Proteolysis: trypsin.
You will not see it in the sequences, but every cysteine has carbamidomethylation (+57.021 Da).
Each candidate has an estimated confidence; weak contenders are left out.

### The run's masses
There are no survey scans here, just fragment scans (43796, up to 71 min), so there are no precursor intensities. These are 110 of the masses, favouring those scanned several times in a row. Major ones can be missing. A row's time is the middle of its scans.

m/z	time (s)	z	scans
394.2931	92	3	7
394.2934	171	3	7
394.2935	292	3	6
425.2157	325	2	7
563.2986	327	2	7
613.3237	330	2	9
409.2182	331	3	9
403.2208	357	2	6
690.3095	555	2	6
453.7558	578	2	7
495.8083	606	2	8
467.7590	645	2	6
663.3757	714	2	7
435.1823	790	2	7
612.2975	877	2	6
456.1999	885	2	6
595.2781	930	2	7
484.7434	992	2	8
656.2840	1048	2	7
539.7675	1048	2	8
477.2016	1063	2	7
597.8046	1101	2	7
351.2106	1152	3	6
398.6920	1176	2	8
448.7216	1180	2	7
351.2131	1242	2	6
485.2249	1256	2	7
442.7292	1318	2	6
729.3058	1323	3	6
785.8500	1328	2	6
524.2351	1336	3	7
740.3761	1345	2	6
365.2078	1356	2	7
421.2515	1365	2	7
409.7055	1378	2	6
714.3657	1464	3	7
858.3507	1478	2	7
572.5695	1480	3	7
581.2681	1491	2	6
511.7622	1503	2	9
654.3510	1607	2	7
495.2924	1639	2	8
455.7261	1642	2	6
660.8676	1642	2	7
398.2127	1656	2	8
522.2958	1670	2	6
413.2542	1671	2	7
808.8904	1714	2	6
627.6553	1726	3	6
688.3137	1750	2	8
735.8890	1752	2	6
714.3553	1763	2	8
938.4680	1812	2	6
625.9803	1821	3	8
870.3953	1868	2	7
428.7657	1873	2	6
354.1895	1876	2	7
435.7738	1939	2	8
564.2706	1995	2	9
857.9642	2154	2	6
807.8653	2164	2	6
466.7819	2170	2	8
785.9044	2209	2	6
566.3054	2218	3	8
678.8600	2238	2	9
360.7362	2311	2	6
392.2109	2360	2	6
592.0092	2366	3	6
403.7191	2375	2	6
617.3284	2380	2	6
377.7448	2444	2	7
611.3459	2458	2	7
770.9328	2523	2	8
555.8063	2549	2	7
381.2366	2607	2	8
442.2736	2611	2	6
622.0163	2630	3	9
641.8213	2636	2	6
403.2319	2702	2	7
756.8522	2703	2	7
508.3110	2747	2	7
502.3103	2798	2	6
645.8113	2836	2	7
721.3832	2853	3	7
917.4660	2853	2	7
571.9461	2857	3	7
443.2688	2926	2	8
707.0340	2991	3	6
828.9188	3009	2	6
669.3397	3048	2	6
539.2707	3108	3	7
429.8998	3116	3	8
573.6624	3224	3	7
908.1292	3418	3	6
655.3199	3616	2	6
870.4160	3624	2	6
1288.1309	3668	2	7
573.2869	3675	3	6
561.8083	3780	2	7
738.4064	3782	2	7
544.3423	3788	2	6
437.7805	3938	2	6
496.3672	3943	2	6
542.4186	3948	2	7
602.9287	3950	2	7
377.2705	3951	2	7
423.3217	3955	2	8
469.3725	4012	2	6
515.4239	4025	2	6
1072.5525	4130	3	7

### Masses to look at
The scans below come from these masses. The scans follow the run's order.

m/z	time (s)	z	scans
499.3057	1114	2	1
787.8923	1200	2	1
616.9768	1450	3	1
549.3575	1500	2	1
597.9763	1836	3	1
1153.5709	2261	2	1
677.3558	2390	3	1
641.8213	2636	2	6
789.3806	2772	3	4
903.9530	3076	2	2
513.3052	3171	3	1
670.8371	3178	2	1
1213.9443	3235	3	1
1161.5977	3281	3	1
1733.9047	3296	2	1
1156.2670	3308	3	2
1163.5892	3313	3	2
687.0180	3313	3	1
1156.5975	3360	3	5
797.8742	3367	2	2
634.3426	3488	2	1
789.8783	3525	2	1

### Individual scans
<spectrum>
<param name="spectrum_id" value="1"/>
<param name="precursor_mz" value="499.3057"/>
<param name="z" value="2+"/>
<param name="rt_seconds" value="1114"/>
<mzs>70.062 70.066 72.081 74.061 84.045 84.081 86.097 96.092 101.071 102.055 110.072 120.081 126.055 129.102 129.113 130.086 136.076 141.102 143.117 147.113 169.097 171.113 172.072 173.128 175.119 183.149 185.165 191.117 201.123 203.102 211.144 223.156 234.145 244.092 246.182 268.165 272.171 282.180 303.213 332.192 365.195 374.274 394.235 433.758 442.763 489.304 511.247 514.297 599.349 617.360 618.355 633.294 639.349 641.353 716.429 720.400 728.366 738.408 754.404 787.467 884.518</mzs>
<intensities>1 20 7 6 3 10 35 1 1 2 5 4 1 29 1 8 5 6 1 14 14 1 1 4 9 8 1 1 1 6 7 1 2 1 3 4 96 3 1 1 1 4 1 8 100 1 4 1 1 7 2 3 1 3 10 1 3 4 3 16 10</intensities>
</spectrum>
Proposed peptide: IPAVQDKVK (0.99)
Peak annotations:
* 147.113 = y1
* 246.182 = y2
* 374.274 = y3
* 489.304 = y4
* 617.360 = y5
* 716.429 = y6
* 787.467 = y7
* 394.235 = y7²⁺
* 884.518 = y8
* 442.763 = y8²⁺
* 211.144 = b2
* 282.180 = b3
* 129.102 = y1-H2O
* 130.086 = y1-NH3
* 599.349 = y5-H2O
* 433.758 = y8-H2O²⁺
* 183.149 = a2
* 141.102 = int PA-CO
* 143.117 = int AV-CO
* 169.097 = int PA
* 171.113 = int AV
* 244.092 = int QD
* 268.165 = int PAV
* 511.247 = int PAVQD
* 639.349 = int PAVQDK
* 70.066 = Imm-P
* 72.081 = Imm-V
* 84.045 = Imm-Q-NH3
* 84.081 = Imm-K-NH3
* 86.097 = Imm-L/I
* 101.071 = Imm-Q

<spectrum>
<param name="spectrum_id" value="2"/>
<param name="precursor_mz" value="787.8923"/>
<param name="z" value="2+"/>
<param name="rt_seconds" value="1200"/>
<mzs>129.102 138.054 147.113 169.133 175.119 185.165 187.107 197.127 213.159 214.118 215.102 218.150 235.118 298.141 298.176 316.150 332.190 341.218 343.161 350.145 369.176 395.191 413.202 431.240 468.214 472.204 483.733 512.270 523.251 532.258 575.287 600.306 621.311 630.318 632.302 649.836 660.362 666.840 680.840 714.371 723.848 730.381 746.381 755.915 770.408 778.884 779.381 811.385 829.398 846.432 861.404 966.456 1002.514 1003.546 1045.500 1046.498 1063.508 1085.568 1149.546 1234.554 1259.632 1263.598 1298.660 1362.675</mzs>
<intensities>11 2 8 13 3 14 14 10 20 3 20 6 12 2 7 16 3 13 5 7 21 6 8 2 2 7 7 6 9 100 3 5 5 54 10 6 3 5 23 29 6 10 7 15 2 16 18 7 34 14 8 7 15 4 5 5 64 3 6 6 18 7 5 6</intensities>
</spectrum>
Proposed peptide: DVTPVPHN[+0.9840]GCRPPK (0.99)
Peak annotations:
* 147.113 = y1
* 341.218 = y3
* 714.371 = y6
* 829.398 = y7
* 966.456 = y8
* 483.733 = y8²⁺
* 1063.508 = y9
* 532.258 = y9²⁺
* 1259.632 = y11
* 630.318 = y11²⁺
* 680.840 = y12²⁺
* 730.381 = y13²⁺
* 215.102 = b2
* 316.150 = b3
* 413.202 = b4
* 512.270 = b5
* 746.381 = b7
* 861.404 = b8
* 1234.554 = b11
* 129.102 = y1-H2O
* 298.141 = b3-H2O
* 395.191 = b4-H2O
* 187.107 = a2
* 778.884 = precursor-H2O²⁺
* 779.381 = precursor-NH3²⁺
* 169.133 = int PV-CO
* 197.127 = int PV
* 235.118 = int PH
* 298.176 = int VTP
* 350.145 = int PHN[+0.9840]
* 431.240 = int PVPH

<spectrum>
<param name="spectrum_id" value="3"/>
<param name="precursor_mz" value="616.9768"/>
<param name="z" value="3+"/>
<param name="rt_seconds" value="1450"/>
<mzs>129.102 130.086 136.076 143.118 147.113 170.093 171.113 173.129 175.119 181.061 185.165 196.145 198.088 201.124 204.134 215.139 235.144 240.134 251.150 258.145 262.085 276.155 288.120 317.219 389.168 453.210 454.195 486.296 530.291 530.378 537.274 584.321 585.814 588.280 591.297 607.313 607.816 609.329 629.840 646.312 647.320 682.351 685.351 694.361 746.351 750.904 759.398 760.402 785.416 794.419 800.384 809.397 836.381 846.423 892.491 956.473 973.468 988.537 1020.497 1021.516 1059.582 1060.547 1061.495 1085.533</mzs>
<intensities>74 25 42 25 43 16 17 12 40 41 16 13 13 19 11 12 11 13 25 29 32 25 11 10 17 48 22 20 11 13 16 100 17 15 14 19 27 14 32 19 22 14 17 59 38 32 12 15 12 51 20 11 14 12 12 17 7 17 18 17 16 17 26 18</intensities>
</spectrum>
Proposed peptide: NM[+15.9949]SIEAQADEVDKVKR (0.99)
Peak annotations:
* 175.119 = y1
* 530.378 = y4
* 988.537 = y8
* 1059.582 = y9
* 530.291 = y9²⁺
* 629.840 = y11²⁺
* 694.361 = y12²⁺
* 750.904 = y13²⁺
* 794.419 = y14²⁺
* 262.085 = b2
* 585.814 = y10-NH3²⁺
* 685.351 = y12-H2O²⁺
* 785.416 = y14-H2O²⁺
* 198.088 = b2-CH4SO

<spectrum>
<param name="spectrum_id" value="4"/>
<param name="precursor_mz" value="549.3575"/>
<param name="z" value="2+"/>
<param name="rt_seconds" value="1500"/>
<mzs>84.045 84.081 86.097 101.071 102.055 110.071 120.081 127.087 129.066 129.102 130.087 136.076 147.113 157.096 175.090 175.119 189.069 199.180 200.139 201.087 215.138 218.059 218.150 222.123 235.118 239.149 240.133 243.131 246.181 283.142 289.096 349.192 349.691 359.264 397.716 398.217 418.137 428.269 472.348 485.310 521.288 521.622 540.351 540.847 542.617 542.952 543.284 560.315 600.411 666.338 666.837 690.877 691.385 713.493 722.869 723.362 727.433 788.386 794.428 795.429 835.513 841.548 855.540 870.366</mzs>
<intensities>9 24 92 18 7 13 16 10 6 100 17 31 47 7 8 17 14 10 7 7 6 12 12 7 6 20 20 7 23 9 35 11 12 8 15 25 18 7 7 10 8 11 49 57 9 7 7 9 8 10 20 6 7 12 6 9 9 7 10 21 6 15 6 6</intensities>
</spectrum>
Proposed peptide: QKQLQIIVK (0.99)
Peak annotations:
* 147.113 = y1
* 246.181 = y2
* 359.264 = y3
* 472.348 = y4
* 600.411 = y5
* 713.493 = y6
* 841.548 = y7
* 129.102 = y1-H2O
* 130.087 = y1-NH3
* 239.149 = b2-H2O
* 240.133 = b2-NH3
* 101.071 = a1
* 540.351 = precursor-H2O²⁺
* 540.847 = precursor-NH3²⁺
* 84.045 = Imm-Q-NH3
* 84.081 = Imm-K-NH3
* 86.097 = Imm-L/I

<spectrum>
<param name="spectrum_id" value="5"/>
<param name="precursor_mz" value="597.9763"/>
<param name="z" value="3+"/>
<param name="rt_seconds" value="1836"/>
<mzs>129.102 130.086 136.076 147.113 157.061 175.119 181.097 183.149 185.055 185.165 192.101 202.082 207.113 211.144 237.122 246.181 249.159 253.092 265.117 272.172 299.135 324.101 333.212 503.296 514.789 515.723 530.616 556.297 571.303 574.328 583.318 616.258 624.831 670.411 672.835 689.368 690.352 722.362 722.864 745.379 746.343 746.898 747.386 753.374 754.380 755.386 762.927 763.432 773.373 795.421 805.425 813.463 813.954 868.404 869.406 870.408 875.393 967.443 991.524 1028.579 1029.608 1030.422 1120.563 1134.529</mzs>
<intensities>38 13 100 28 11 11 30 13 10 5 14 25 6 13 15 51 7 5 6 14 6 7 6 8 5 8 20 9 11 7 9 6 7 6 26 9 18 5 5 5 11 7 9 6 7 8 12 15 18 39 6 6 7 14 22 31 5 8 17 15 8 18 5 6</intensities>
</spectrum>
Proposed peptide: SNPLMKEPFTREDVK at M+1 (0.99)
Peak annotations:
* 147.113 = y1
* 246.181 = y2
* 991.524 = y8
* 1120.563 = y9
* 624.831 = y10²⁺
* 690.352 = y11²⁺
* 746.898 = y12²⁺
* 795.421 = y13²⁺
* 530.616 = y13³⁺
* 202.082 = b2
* 299.135 = b3
* 773.373 = b13²⁺
* 129.102 = y1-H2O
* 130.086 = y1-NH3
* 185.055 = b2-NH3
* 746.343 = int PFTRED

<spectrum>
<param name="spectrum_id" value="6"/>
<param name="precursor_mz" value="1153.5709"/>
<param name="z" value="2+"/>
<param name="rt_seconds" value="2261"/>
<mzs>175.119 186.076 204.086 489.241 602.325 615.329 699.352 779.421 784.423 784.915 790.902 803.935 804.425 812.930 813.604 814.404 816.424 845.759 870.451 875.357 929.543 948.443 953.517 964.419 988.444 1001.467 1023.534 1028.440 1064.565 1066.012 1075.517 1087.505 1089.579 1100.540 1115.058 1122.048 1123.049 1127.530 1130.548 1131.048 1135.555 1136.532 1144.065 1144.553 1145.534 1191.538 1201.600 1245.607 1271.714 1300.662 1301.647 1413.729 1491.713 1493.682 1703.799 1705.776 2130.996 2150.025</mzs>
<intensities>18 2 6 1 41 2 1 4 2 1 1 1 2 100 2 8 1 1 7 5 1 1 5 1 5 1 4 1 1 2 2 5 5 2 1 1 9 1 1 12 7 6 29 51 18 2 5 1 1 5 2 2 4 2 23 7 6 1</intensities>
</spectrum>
Proposed peptide: AYTTEDGHIVTFRPDLNAER at M+1 (0.99)
Peak annotations:
* 175.119 = y1
* 489.241 = y4
* 602.325 = y5
* 814.404 = y7
* 784.423 = y13²⁺
* 812.930 = y14²⁺
* 870.451 = y15²⁺
* 875.357 = b8
* 988.444 = b9
* 1087.505 = b10
* 1491.713 = b13
* 1703.799 = b15
* 1001.467 = b18²⁺
* 2130.996 = b19
* 1066.012 = b19²⁺
* 699.352 = y6-H2O
* 1100.540 = y9-NH3
* 1201.600 = y10-NH3
* 1300.662 = y11-NH3
* 1413.729 = y12-NH3
* 803.935 = y14-H2O²⁺
* 804.425 = y14-NH3²⁺
* 1144.065 = precursor-H2O²⁺
* 1144.553 = precursor-NH3²⁺

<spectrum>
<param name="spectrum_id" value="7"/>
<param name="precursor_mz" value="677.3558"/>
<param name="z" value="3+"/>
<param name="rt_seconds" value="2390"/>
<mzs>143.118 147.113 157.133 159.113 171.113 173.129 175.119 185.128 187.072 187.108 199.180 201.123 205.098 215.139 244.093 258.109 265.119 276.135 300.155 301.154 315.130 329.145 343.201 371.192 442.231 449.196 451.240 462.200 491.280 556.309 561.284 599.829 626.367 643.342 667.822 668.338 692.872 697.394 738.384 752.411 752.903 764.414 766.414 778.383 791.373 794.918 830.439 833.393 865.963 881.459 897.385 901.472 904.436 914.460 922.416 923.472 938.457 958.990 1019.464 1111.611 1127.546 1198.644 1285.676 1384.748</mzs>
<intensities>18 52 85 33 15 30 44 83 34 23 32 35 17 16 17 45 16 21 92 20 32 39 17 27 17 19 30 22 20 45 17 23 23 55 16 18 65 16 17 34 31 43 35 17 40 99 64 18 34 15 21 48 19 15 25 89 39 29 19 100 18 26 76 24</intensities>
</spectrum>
Proposed peptide: IADAAGFVSSPIHSSVSGTVK (0.99)
Peak annotations:
* 147.113 = y1
* 491.280 = y5
* 764.414 = y8
* 901.472 = y9
* 451.240 = y9²⁺
* 1111.611 = y11
* 556.309 = y11²⁺
* 1198.644 = y12
* 599.829 = y12²⁺
* 1285.676 = y13
* 643.342 = y13²⁺
* 1384.748 = y14
* 692.872 = y14²⁺
* 766.414 = y15²⁺
* 794.918 = y16²⁺
* 830.439 = y17²⁺
* 865.963 = y18²⁺
* 923.472 = y19²⁺
* 958.990 = y20²⁺
* 185.128 = b2
* 300.155 = b3
* 371.192 = b4
* 442.231 = b5
* 914.460 = y19-H2O²⁺
* 668.338 = b14-H2O²⁺
* 157.133 = a2
* 343.201 = a4
* 159.113 = int VS-CO
* 173.129 = int TV-CO
* 187.072 = int AD
* 187.108 = int VS
* 201.123 = int TV
* 205.098 = int GF
* 258.109 = int ADA
* 276.135 = int AGF
* 315.130 = int DAAG
* 329.145 = int ADAA

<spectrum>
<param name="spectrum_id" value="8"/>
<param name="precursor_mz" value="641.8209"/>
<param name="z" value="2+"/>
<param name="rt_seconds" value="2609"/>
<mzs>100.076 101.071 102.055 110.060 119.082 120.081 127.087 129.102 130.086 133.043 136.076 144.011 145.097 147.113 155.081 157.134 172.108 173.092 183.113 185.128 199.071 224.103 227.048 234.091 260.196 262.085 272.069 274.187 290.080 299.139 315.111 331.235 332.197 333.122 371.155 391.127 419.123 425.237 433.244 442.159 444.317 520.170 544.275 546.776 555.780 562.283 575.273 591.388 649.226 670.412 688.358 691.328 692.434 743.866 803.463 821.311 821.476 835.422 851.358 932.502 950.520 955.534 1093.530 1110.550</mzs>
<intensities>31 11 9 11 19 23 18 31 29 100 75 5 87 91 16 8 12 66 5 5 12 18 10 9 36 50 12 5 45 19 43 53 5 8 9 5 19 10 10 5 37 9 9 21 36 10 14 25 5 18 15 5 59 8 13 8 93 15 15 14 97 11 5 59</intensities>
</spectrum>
Proposed peptide: ATCEETFLAIK (0.99)
Peak annotations:
* 147.113 = y1
* 260.196 = y2
* 331.235 = y3
* 444.317 = y4
* 591.388 = y5
* 692.434 = y6
* 821.476 = y7
* 950.520 = y8
* 1110.550 = y9
* 555.780 = y9²⁺
* 173.092 = b2
* 333.122 = b3
* 129.102 = y1-H2O
* 130.086 = y1-NH3
* 803.463 = y7-H2O
* 932.502 = y8-H2O
* 1093.530 = y9-NH3
* 546.776 = y9-H2O²⁺
* 155.081 = b2-H2O
* 315.111 = b3-H2O
* 821.311 = b7-H2O
* 145.097 = a2
* 157.134 = int LA-CO
* 185.128 = int LA
* 234.091 = int TC-CO
* 262.085 = int TC
* 272.069 = int CE-H2O
* 290.080 = int CE
* 332.197 = int FLA
* 391.127 = int TCE
* 419.123 = int CEE
* 433.244 = int TFLA
* 520.170 = int TCEE
* 102.055 = Imm-E
* 120.081 = Imm-F
* 133.043 = Imm-C(cam)

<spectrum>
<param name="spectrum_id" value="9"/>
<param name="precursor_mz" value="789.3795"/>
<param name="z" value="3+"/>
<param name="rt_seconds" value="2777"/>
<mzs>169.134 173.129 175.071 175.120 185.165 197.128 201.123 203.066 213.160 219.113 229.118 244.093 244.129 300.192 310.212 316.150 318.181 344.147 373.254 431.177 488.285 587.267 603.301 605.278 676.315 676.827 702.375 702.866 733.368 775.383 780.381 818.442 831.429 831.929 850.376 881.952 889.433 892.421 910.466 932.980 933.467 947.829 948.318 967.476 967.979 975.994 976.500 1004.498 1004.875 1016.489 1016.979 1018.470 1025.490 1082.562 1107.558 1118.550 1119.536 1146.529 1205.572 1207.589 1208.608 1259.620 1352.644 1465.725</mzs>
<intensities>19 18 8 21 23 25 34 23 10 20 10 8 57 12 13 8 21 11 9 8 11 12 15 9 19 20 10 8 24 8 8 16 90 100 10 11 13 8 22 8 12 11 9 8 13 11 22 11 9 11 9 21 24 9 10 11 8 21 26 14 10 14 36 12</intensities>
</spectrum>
Proposed peptide: LVQNDVYTSVHIEEYEAEAR at M+1 (0.15); else LVQN[+0.9840]DVYTSVHIEEYEAEAR (0.05)
Peak annotations (top candidate):
* 175.120 = y1
* 213.160 = b2
* 933.467 = b8
* 889.433 = y15-H2O²⁺
* 185.165 = a2

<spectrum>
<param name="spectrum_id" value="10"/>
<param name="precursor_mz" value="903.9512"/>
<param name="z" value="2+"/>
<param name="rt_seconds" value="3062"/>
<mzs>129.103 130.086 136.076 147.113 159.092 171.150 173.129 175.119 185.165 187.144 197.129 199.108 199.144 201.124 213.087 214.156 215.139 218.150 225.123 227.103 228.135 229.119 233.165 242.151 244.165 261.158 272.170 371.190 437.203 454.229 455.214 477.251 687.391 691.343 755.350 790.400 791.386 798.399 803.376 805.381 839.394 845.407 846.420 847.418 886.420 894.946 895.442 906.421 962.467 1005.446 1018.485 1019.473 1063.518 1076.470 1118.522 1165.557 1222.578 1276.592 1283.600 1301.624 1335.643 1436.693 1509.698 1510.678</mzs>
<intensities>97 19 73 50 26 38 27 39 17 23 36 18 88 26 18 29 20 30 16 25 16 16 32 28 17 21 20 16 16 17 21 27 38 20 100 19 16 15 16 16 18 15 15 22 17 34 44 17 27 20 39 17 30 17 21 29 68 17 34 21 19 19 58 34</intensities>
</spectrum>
Proposed peptide: VVVPEGYTGDVMGELNK (0.99)
Peak annotations:
* 147.113 = y1
* 261.158 = y2
* 691.343 = y6
* 962.467 = y9
* 1063.518 = y10
* 1283.600 = y12
* 1509.698 = y14
* 755.350 = y14²⁺
* 199.144 = b2
* 129.103 = y1-H2O
* 130.086 = y1-NH3
* 845.407 = y16-H2O²⁺
* 171.150 = a2
* 894.946 = precursor-H2O²⁺
* 895.442 = precursor-NH3²⁺
* 136.076 = Imm-Y

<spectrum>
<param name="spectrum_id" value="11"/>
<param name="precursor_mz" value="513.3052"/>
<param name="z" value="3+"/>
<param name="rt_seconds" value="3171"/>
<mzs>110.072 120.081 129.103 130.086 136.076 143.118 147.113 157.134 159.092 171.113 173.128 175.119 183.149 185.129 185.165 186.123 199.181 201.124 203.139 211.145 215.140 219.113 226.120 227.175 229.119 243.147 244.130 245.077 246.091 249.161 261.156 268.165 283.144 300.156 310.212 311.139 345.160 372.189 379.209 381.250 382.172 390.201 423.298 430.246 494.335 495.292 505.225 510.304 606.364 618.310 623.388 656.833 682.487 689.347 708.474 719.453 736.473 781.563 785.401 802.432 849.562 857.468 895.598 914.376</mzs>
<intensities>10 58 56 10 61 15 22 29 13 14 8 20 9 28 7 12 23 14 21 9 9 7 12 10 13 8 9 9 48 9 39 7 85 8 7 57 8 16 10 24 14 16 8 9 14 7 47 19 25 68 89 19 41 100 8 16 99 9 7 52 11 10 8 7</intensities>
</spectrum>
Proposed peptide: KNPLGLIIALDENK (0.99)
Peak annotations:
* 147.113 = y1
* 261.156 = y2
* 390.201 = y3
* 505.225 = y4
* 618.310 = y5
* 689.347 = y6
* 802.432 = y7
* 243.147 = b2
* 510.304 = b5
* 623.388 = b6
* 736.473 = b7
* 849.562 = b8
* 129.103 = y1-H2O
* 130.086 = y1-NH3
* 244.130 = y2-NH3
* 372.189 = y3-H2O
* 785.401 = y7-NH3
* 226.120 = b2-NH3
* 606.364 = b6-NH3
* 719.453 = b7-NH3
* 708.474 = a7
* 143.118 = int LG-CO
* 157.134 = int IA-CO
* 171.113 = int LG
* 183.149 = int PL-CO
* 185.129 = int IA
* 199.181 = int LI-CO
* 201.124 = int LD-CO
* 211.145 = int PL
* 227.175 = int LI
* 229.119 = int LD
* 245.077 = int DE
* 268.165 = int PLG
* 300.156 = int ALD
* 381.250 = int PLGL
* 494.335 = int PLGLI

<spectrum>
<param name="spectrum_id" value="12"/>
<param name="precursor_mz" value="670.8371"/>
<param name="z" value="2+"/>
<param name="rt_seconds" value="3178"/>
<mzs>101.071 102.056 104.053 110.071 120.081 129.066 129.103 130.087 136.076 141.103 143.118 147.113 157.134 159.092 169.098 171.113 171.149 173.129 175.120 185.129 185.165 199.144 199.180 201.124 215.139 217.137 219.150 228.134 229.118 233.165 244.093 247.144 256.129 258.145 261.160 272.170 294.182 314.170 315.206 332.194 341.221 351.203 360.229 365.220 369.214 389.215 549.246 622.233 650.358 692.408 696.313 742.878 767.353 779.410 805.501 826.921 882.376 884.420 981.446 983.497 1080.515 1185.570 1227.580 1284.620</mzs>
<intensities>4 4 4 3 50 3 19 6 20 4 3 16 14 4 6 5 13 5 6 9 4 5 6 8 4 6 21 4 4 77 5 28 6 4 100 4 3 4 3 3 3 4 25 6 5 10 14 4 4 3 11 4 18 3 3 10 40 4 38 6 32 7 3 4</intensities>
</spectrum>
Proposed peptide: LFVVDAFCGANK (0.99)
Peak annotations:
* 147.113 = y1
* 332.194 = y3
* 389.215 = y4
* 549.246 = y5
* 696.313 = y6
* 767.353 = y7
* 882.376 = y8
* 981.446 = y9
* 1227.580 = y11
* 261.160 = b2
* 360.229 = b3
* 1080.515 = b10
* 129.103 = y1-H2O
* 130.087 = y1-NH3
* 233.165 = a2
* 101.071 = int GA-CO
* 129.066 = int GA
* 171.149 = int VV-CO
* 199.144 = int VV
* 219.150 = int FV-CO
* 247.144 = int FV
* 314.170 = int VVD
* 120.081 = Imm-F

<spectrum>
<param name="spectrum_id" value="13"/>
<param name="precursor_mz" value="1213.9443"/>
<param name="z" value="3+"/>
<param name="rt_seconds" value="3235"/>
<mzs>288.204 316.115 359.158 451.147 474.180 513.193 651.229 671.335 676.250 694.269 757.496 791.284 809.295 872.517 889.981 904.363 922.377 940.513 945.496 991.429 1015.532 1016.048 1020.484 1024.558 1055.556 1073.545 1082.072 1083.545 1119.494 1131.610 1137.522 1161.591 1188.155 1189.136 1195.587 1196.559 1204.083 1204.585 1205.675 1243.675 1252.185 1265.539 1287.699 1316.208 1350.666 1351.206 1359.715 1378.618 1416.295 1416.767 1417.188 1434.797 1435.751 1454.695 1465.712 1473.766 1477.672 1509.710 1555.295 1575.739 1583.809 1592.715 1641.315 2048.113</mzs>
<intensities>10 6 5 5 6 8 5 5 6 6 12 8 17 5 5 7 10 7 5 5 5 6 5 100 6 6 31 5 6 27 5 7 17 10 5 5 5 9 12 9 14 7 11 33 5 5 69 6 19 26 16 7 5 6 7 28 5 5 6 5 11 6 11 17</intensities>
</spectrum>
Proposed peptide: SAAEDGYDISGAQIVDPATSEKTQGYIDKLVELR (0.99)
Peak annotations:
* 288.204 = y2
* 757.496 = y6
* 872.517 = y7
* 1205.675 = y10
* 1434.797 = y12
* 889.981 = y15²⁺
* 940.513 = y16²⁺
* 2048.113 = y18
* 1024.558 = y18²⁺
* 1082.072 = y19²⁺
* 1131.610 = y20²⁺
* 1188.155 = y21²⁺
* 1252.185 = y22²⁺
* 1287.699 = y23²⁺
* 1316.208 = y24²⁺
* 1359.715 = y25²⁺
* 1473.766 = y27²⁺
* 1555.295 = y28²⁺
* 1583.809 = y29²⁺
* 1641.315 = y30²⁺
* 359.158 = b4
* 474.180 = b5
* 694.269 = b7
* 809.295 = b8
* 922.377 = b9
* 1265.539 = b13
* 1378.618 = b14
* 1477.672 = b15
* 1592.715 = b16
* 1416.767 = y12-H2O
* 1015.532 = y18-H2O²⁺
* 1016.048 = y18-NH3²⁺
* 1073.545 = y19-NH3²⁺
* 1243.675 = y22-NH3²⁺
* 1351.206 = y25-NH3²⁺
* 513.193 = b6-H2O
* 676.250 = b7-H2O
* 791.284 = b8-H2O
* 904.363 = b9-H2O
* 316.115 = int AED
* 451.147 = int DGYD

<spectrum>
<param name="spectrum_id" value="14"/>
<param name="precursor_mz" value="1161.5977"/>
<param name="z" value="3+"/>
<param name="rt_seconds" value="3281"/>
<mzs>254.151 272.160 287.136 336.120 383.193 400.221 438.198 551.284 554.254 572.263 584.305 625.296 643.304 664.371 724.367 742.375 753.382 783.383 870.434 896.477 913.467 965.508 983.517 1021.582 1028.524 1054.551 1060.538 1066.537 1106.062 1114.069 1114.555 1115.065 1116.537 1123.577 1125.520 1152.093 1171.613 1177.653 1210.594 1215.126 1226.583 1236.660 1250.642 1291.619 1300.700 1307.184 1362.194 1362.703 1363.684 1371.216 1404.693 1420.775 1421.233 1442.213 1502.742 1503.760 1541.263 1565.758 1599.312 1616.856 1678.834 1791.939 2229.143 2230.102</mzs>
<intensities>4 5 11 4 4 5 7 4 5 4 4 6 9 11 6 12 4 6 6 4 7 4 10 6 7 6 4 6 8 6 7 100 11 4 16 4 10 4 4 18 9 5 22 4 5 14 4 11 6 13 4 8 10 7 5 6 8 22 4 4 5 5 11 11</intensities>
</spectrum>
Proposed peptide: SAQLGDAVQLASLPPAGDILPNKTPCYITGW[+15.9949]GR (0.60); else SAQLGDAVQLASLPPAGDILPNKTP[+15.9949]CYITGWGR (0.10)
Peak annotations (top candidate):
* 1125.520 = y9
* 1226.583 = y10
* 1565.758 = y13
* 783.383 = y13²⁺
* 1678.834 = y14
* 1791.939 = y15
* 896.477 = y15²⁺
* 1066.537 = y19²⁺
* 2229.143 = y20
* 1115.065 = y20²⁺
* 1171.613 = y21²⁺
* 1215.126 = y22²⁺
* 1250.642 = y23²⁺
* 1307.184 = y24²⁺
* 1371.216 = y25²⁺
* 287.136 = b3
* 400.221 = b4
* 572.263 = b6
* 643.304 = b7
* 742.375 = b8
* 870.434 = b9
* 983.517 = b10
* 1054.551 = b11
* 1106.062 = y20-H2O²⁺
* 1362.194 = y25-H2O²⁺
* 1362.703 = y25-NH3²⁺
* 383.193 = b4-NH3
* 554.254 = b6-H2O
* 625.296 = b7-H2O
* 724.367 = b8-H2O
* 965.508 = b10-H2O
* 1123.577 = b12-H2O
* 1236.660 = b13-H2O
* 254.151 = int LAS-H2O
* 272.160 = int LAS
* 438.198 = int PPAGD
* 551.284 = int PPAGDI

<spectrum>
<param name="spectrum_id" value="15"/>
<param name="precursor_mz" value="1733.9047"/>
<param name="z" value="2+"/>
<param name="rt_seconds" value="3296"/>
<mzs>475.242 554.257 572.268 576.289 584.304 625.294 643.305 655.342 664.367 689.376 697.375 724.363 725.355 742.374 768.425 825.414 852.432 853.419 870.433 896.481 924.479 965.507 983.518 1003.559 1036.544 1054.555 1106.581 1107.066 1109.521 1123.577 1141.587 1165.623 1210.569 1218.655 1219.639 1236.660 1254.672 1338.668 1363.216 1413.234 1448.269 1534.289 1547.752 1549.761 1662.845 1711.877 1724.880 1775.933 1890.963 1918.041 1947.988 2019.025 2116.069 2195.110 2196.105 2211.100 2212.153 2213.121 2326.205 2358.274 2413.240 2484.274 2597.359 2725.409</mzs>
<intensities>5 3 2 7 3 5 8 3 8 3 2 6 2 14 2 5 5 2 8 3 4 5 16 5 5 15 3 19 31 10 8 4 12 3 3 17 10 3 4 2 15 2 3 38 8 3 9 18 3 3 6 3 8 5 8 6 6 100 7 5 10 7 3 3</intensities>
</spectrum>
Proposed peptide: SAQLGDAVQLASLPPAGDILPNKTPCYITGWGR (0.90)
Peak annotations:
* 475.242 = y4
* 576.289 = y5
* 689.376 = y6
* 852.432 = y7
* 1109.521 = y9
* 1210.569 = y10
* 1338.668 = y11
* 1549.761 = y13
* 1662.845 = y14
* 1775.933 = y15
* 1890.963 = y16
* 1947.988 = y17
* 2019.025 = y18
* 2116.069 = y19
* 2213.121 = y20
* 1107.066 = y20²⁺
* 2326.205 = y21
* 2413.240 = y22
* 2484.274 = y23
* 2597.359 = y24
* 2725.409 = y25
* 1363.216 = y25²⁺
* 1448.269 = y27²⁺
* 1534.289 = y29²⁺
* 572.268 = b6
* 643.305 = b7
* 742.374 = b8
* 870.433 = b9
* 983.518 = b10
* 1054.555 = b11
* 1141.587 = b12
* 1254.672 = b13
* 1918.041 = b20
* 2358.274 = b24
* 2195.110 = y20-H2O
* 2196.105 = y20-NH3
* 554.257 = b6-H2O
* 625.294 = b7-H2O
* 724.363 = b8-H2O
* 725.355 = b8-NH3
* 965.507 = b10-H2O
* 1036.544 = b11-H2O
* 1123.577 = b12-H2O
* 1236.660 = b13-H2O
* 1724.880 = precursor-H2O²⁺

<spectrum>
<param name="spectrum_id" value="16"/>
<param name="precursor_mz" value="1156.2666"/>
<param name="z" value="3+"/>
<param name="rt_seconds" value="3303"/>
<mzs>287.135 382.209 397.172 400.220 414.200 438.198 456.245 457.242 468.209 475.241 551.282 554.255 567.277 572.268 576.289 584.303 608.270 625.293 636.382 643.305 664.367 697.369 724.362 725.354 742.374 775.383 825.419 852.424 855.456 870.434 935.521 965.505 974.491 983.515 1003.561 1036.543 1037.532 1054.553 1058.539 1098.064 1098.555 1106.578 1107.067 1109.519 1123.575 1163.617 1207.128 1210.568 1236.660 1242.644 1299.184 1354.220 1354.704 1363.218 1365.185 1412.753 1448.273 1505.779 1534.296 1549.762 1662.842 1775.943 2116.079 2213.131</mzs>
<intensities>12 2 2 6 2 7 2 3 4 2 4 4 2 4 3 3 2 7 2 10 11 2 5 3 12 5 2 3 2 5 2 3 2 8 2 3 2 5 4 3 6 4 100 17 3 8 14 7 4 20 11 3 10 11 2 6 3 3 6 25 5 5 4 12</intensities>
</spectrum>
Same neutral mass as scan 15, in a different charge state and at about the same time. Shared peaks include that scan's y14, y15, y19, y20, y20²⁺, y25²⁺, y27²⁺ and y29²⁺.
Proposed peptide: SAQLGDAVQLASLPPAGDILPNKTPCYITGWGR (0.99)
Peak annotations:
* 475.241 = y4
* 576.289 = y5
* 1109.519 = y9
* 1210.568 = y10
* 1549.762 = y13
* 775.383 = y13²⁺
* 1662.842 = y14
* 1775.943 = y15
* 974.491 = y17²⁺
* 2116.079 = y19
* 1058.539 = y19²⁺
* 2213.131 = y20
* 1107.067 = y20²⁺
* 1163.617 = y21²⁺
* 1207.128 = y22²⁺
* 1242.644 = y23²⁺
* 1299.184 = y24²⁺
* 1363.218 = y25²⁺
* 1412.753 = y26²⁺
* 1448.273 = y27²⁺
* 1505.779 = y28²⁺
* 1534.296 = y29²⁺
* 287.135 = b3
* 400.220 = b4
* 457.242 = b5
* 572.268 = b6
* 643.305 = b7
* 742.374 = b8
* 870.434 = b9
* 983.515 = b10
* 1054.553 = b11
* 1098.064 = y20-H2O²⁺
* 1098.555 = y20-NH3²⁺
* 1354.220 = y25-H2O²⁺
* 1354.704 = y25-NH3²⁺
* 382.209 = b4-H2O
* 554.255 = b6-H2O
* 625.293 = b7-H2O
* 724.362 = b8-H2O
* 725.354 = b8-NH3
* 965.505 = b10-H2O
* 1036.543 = b11-H2O
* 1037.532 = b11-NH3
* 1123.575 = b12-H2O
* 1236.660 = b13-H2O
* 414.200 = int QLGD
* 438.198 = int PPAGD
* 551.282 = int PPAGDI

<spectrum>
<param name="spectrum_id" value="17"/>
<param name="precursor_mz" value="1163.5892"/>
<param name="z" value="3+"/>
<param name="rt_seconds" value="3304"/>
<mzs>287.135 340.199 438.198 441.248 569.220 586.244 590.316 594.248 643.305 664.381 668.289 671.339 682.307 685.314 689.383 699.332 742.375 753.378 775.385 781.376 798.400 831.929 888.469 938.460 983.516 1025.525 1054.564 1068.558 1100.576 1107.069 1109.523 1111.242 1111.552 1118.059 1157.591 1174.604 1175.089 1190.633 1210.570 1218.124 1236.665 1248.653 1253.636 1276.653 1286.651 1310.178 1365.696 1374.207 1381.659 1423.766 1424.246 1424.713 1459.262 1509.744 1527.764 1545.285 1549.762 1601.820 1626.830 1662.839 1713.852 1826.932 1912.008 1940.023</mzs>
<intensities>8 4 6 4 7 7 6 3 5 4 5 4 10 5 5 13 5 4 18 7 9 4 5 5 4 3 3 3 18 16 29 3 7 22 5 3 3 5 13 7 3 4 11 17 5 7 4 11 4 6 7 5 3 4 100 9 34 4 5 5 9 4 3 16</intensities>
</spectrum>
Relative to scan 15, the neutral mass is about 21.95 Da heavier. Shared peaks include that scan's b8, b10, b11, y6, y9, y10, y13 and y14. Moved by the same mass, divided by the ion's charge: scan 15's b20 to 1940.023, y20²⁺ to 1118.059, y25²⁺ to 1374.207, y27²⁺ to 1459.262, y29²⁺ to 1545.285.
Proposed peptide: SAQLGDAVQLASLPPAGDILPNKTPCYITGWGR + a sodium ion in place of a proton (+21.982 Da) (site open) (0.90)
Peak annotations:
* 689.383 = y6
* 1109.523 = y9
* 1210.570 = y10
* 1549.762 = y13
* 775.385 = y13²⁺
* 1662.839 = y14
* 831.929 = y14²⁺
* 888.469 = y15²⁺
* 1118.059 = y20²⁺
* 1174.604 = y21²⁺
* 1218.124 = y22²⁺
* 1253.636 = y23²⁺
* 1310.178 = y24²⁺
* 1374.207 = y25²⁺
* 1459.262 = y27²⁺
* 1545.285 = y29²⁺
* 1601.820 = y30²⁺
* 287.135 = b3
* 643.305 = b7
* 742.375 = b8
* 983.516 = b10
* 1054.564 = b11
* 1713.852 = b18
* 1826.932 = b19
* 1940.023 = b20
* 1190.633 = b24²⁺
* 1365.696 = y25-NH3²⁺
* 1236.665 = b13-H2O
* 1527.764 = b30-NH3²⁺
* 1157.591 = precursor-H2O³⁺
* 340.199 = int PNK
* 441.248 = int PNKT

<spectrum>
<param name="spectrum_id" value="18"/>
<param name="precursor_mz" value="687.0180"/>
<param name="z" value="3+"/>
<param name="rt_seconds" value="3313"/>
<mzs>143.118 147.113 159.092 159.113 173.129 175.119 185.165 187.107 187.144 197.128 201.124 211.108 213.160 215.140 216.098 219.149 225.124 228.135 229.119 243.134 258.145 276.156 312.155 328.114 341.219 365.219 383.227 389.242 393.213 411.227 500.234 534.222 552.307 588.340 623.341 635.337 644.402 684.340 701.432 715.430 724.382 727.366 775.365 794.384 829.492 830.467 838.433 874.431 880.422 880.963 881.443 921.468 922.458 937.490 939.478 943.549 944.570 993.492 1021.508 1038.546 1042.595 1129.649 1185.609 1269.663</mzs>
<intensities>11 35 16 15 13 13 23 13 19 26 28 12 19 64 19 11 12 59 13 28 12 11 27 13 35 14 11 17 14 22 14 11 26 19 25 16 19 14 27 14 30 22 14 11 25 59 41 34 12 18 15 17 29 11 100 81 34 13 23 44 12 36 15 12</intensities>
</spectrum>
Proposed peptide: VQLVGDDFFVTNTAYLEK (0.99)
Peak annotations:
* 147.113 = y1
* 276.156 = y2
* 389.242 = y3
* 552.307 = y4
* 623.341 = y5
* 724.382 = y6
* 838.433 = y7
* 939.478 = y8
* 1038.546 = y9
* 1185.609 = y10
* 228.135 = b2
* 341.219 = b3
* 727.366 = b7
* 874.431 = b8
* 1021.508 = b9
* 258.145 = y2-H2O
* 921.468 = y8-H2O
* 922.458 = y8-NH3
* 211.108 = b2-NH3
Probable co-eluting peptide: ELSVLELNDLVK [z=2] - b2 243.134, y5 588.340, y7 830.467, y8 943.549, y10 1129.649

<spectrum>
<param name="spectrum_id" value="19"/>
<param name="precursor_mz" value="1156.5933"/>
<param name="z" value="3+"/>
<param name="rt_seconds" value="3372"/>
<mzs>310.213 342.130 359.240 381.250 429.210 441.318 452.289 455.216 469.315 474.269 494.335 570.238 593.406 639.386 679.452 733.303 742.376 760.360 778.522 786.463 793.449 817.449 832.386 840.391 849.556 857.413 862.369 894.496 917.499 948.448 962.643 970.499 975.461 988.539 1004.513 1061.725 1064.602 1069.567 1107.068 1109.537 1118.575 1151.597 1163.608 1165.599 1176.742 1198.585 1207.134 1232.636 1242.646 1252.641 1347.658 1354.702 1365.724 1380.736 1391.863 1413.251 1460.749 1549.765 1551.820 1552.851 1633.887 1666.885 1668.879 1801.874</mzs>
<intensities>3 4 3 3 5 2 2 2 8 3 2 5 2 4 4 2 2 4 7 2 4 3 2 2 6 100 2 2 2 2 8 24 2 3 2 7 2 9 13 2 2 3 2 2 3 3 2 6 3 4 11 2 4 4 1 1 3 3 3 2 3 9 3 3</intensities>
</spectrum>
Against scan 15, this peptide measures about 0.96 Da heavier. Recurring here: scan 15's b8, y9, y13 and y20²⁺.
Proposed peptide: SAQLGDAVQ[+0.9840]LASLPPAGDILPNKTPCYITGWGR (0.60); else SAQLGDAVQLASLPPAGDILPNKTPCYITGWGR at M+1 (0.25)
Peak annotations (top candidate):
* 1109.537 = y9
* 1549.765 = y13
* 1107.068 = y20²⁺
* 1163.608 = y21²⁺
* 1207.134 = y22²⁺
* 1242.646 = y23²⁺
* 1413.251 = y26²⁺
* 742.376 = b8
* 1354.702 = y25-H2O²⁺

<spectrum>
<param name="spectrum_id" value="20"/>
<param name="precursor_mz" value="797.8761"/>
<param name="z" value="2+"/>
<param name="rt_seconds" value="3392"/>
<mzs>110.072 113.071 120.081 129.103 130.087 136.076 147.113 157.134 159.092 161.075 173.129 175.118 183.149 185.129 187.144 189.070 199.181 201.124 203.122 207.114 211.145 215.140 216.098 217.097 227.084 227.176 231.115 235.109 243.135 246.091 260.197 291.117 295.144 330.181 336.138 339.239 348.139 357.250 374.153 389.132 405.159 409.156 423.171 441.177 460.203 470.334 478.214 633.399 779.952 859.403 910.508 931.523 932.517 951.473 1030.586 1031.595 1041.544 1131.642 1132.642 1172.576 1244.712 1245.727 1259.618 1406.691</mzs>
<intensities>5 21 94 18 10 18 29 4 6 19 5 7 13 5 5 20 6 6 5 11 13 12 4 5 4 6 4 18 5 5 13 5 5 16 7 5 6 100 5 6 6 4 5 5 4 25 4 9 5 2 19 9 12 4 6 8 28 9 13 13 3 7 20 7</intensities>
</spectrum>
Proposed peptide: unknown

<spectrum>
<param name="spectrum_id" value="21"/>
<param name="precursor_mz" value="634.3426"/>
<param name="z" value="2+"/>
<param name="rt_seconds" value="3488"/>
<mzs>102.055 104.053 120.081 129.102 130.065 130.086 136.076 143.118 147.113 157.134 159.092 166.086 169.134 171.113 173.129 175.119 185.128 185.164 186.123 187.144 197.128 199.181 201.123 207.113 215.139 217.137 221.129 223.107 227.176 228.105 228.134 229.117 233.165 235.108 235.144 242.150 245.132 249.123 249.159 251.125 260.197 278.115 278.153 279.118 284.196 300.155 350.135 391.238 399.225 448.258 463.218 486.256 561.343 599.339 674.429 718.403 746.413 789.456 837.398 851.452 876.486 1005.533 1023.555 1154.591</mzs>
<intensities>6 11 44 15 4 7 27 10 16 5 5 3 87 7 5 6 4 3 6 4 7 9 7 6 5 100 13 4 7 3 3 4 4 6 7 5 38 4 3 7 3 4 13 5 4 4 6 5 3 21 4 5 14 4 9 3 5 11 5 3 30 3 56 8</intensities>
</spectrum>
Proposed peptide: LMFSDILGIMK (0.99)
Peak annotations:
* 147.113 = y1
* 278.153 = y2
* 391.238 = y3
* 448.258 = y4
* 561.343 = y5
* 674.429 = y6
* 789.456 = y7
* 876.486 = y8
* 1023.555 = y9
* 1154.591 = y10
* 245.132 = b2
* 129.102 = y1-H2O
* 130.086 = y1-NH3
* 217.137 = a2
* 143.118 = int LG-CO
* 171.113 = int LG
* 199.181 = int IL-CO
* 201.123 = int DI-CO
* 207.113 = int FS-CO
* 227.176 = int IL
* 229.117 = int DI
* 235.108 = int FS
* 279.118 = int MF
* 284.196 = int ILG
* 350.135 = int FSD
* 399.225 = int DILG
* 463.218 = int FSDI
* 104.053 = Imm-M
* 120.081 = Imm-F

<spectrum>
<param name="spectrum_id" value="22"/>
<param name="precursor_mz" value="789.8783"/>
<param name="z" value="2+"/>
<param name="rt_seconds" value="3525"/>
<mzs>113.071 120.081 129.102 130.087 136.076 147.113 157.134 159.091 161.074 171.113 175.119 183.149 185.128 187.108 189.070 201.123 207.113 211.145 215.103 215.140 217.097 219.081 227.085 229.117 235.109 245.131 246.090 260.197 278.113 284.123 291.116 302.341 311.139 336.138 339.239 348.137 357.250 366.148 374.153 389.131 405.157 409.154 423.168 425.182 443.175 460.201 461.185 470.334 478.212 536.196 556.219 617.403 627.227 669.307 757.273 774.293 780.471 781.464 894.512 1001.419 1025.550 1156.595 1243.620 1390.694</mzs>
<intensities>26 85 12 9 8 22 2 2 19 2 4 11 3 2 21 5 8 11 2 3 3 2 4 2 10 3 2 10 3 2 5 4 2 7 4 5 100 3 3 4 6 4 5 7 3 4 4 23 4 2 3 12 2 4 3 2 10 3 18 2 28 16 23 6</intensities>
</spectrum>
Proposed peptide: GMFSMMNYFLPLK (0.99)
Peak annotations:
* 147.113 = y1
* 260.197 = y2
* 357.250 = y3
* 470.334 = y4
* 617.403 = y5
* 780.471 = y6
* 894.512 = y7
* 1025.550 = y8
* 1156.595 = y9
* 1243.620 = y10
* 1390.694 = y11
* 189.070 = b2
* 336.138 = b3
* 423.168 = b4
* 129.102 = y1-H2O
* 130.087 = y1-NH3
* 339.239 = y3-H2O
* 405.157 = b4-H2O
* 536.196 = b5-H2O
* 161.074 = a2
* 183.149 = int LP-CO
* 207.113 = int FS-CO
* 211.145 = int LP
* 217.097 = int FS-H2O
* 219.081 = int SM
* 235.109 = int FS
* 246.090 = int MN
* 278.113 = int NY
* 311.139 = int YF
* 348.137 = int MFS-H2O
* 366.148 = int MFS
* 409.154 = int MNY
* 425.182 = int NYF
* 556.219 = int MNYF
* 120.081 = Imm-F
* 136.076 = Imm-Y

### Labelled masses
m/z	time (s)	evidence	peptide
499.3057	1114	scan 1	IPAVQDKVK
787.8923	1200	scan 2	DVTPVPHN[+0.9840]GCRPPK
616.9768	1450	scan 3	NM[+15.9949]SIEAQADEVDKVKR
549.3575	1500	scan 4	QKQLQIIVK
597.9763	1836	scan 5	SNPLMKEPFTREDVK at M+1
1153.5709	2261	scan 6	AYTTEDGHIVTFRPDLNAER at M+1
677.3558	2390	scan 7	IADAAGFVSSPIHSSVSGTVK
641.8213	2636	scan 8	ATCEETFLAIK
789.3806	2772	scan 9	LVQNDVYTSVHIEEYEAEAR at M+1 (only a guess)
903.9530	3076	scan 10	VVVPEGYTGDVMGELNK
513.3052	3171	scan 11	KNPLGLIIALDENK
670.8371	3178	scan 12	LFVVDAFCGANK
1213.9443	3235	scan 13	SAAEDGYDISGAQIVDPATSEKTQGYIDKLVELR
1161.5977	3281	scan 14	SAQLGDAVQLASLPPAGDILPNKTPCYITGW[+15.9949]GR (uncertain)
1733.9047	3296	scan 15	SAQLGDAVQLASLPPAGDILPNKTPCYITGWGR
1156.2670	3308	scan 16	SAQLGDAVQLASLPPAGDILPNKTPCYITGWGR
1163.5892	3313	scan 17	SAQLGDAVQLASLPPAGDILPNKTPCYITGWGR, carrying a sodium ion in place of a proton (+21.982 Da) at an undetermined site
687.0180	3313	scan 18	VQLVGDDFFVTNTAYLEK
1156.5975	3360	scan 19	SAQLGDAVQ[+0.9840]LASLPPAGDILPNKTPCYITGWGR (uncertain)
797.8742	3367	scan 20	no label
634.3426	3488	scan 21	LMFSDILGIMK
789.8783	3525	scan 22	GMFSMMNYFLPLK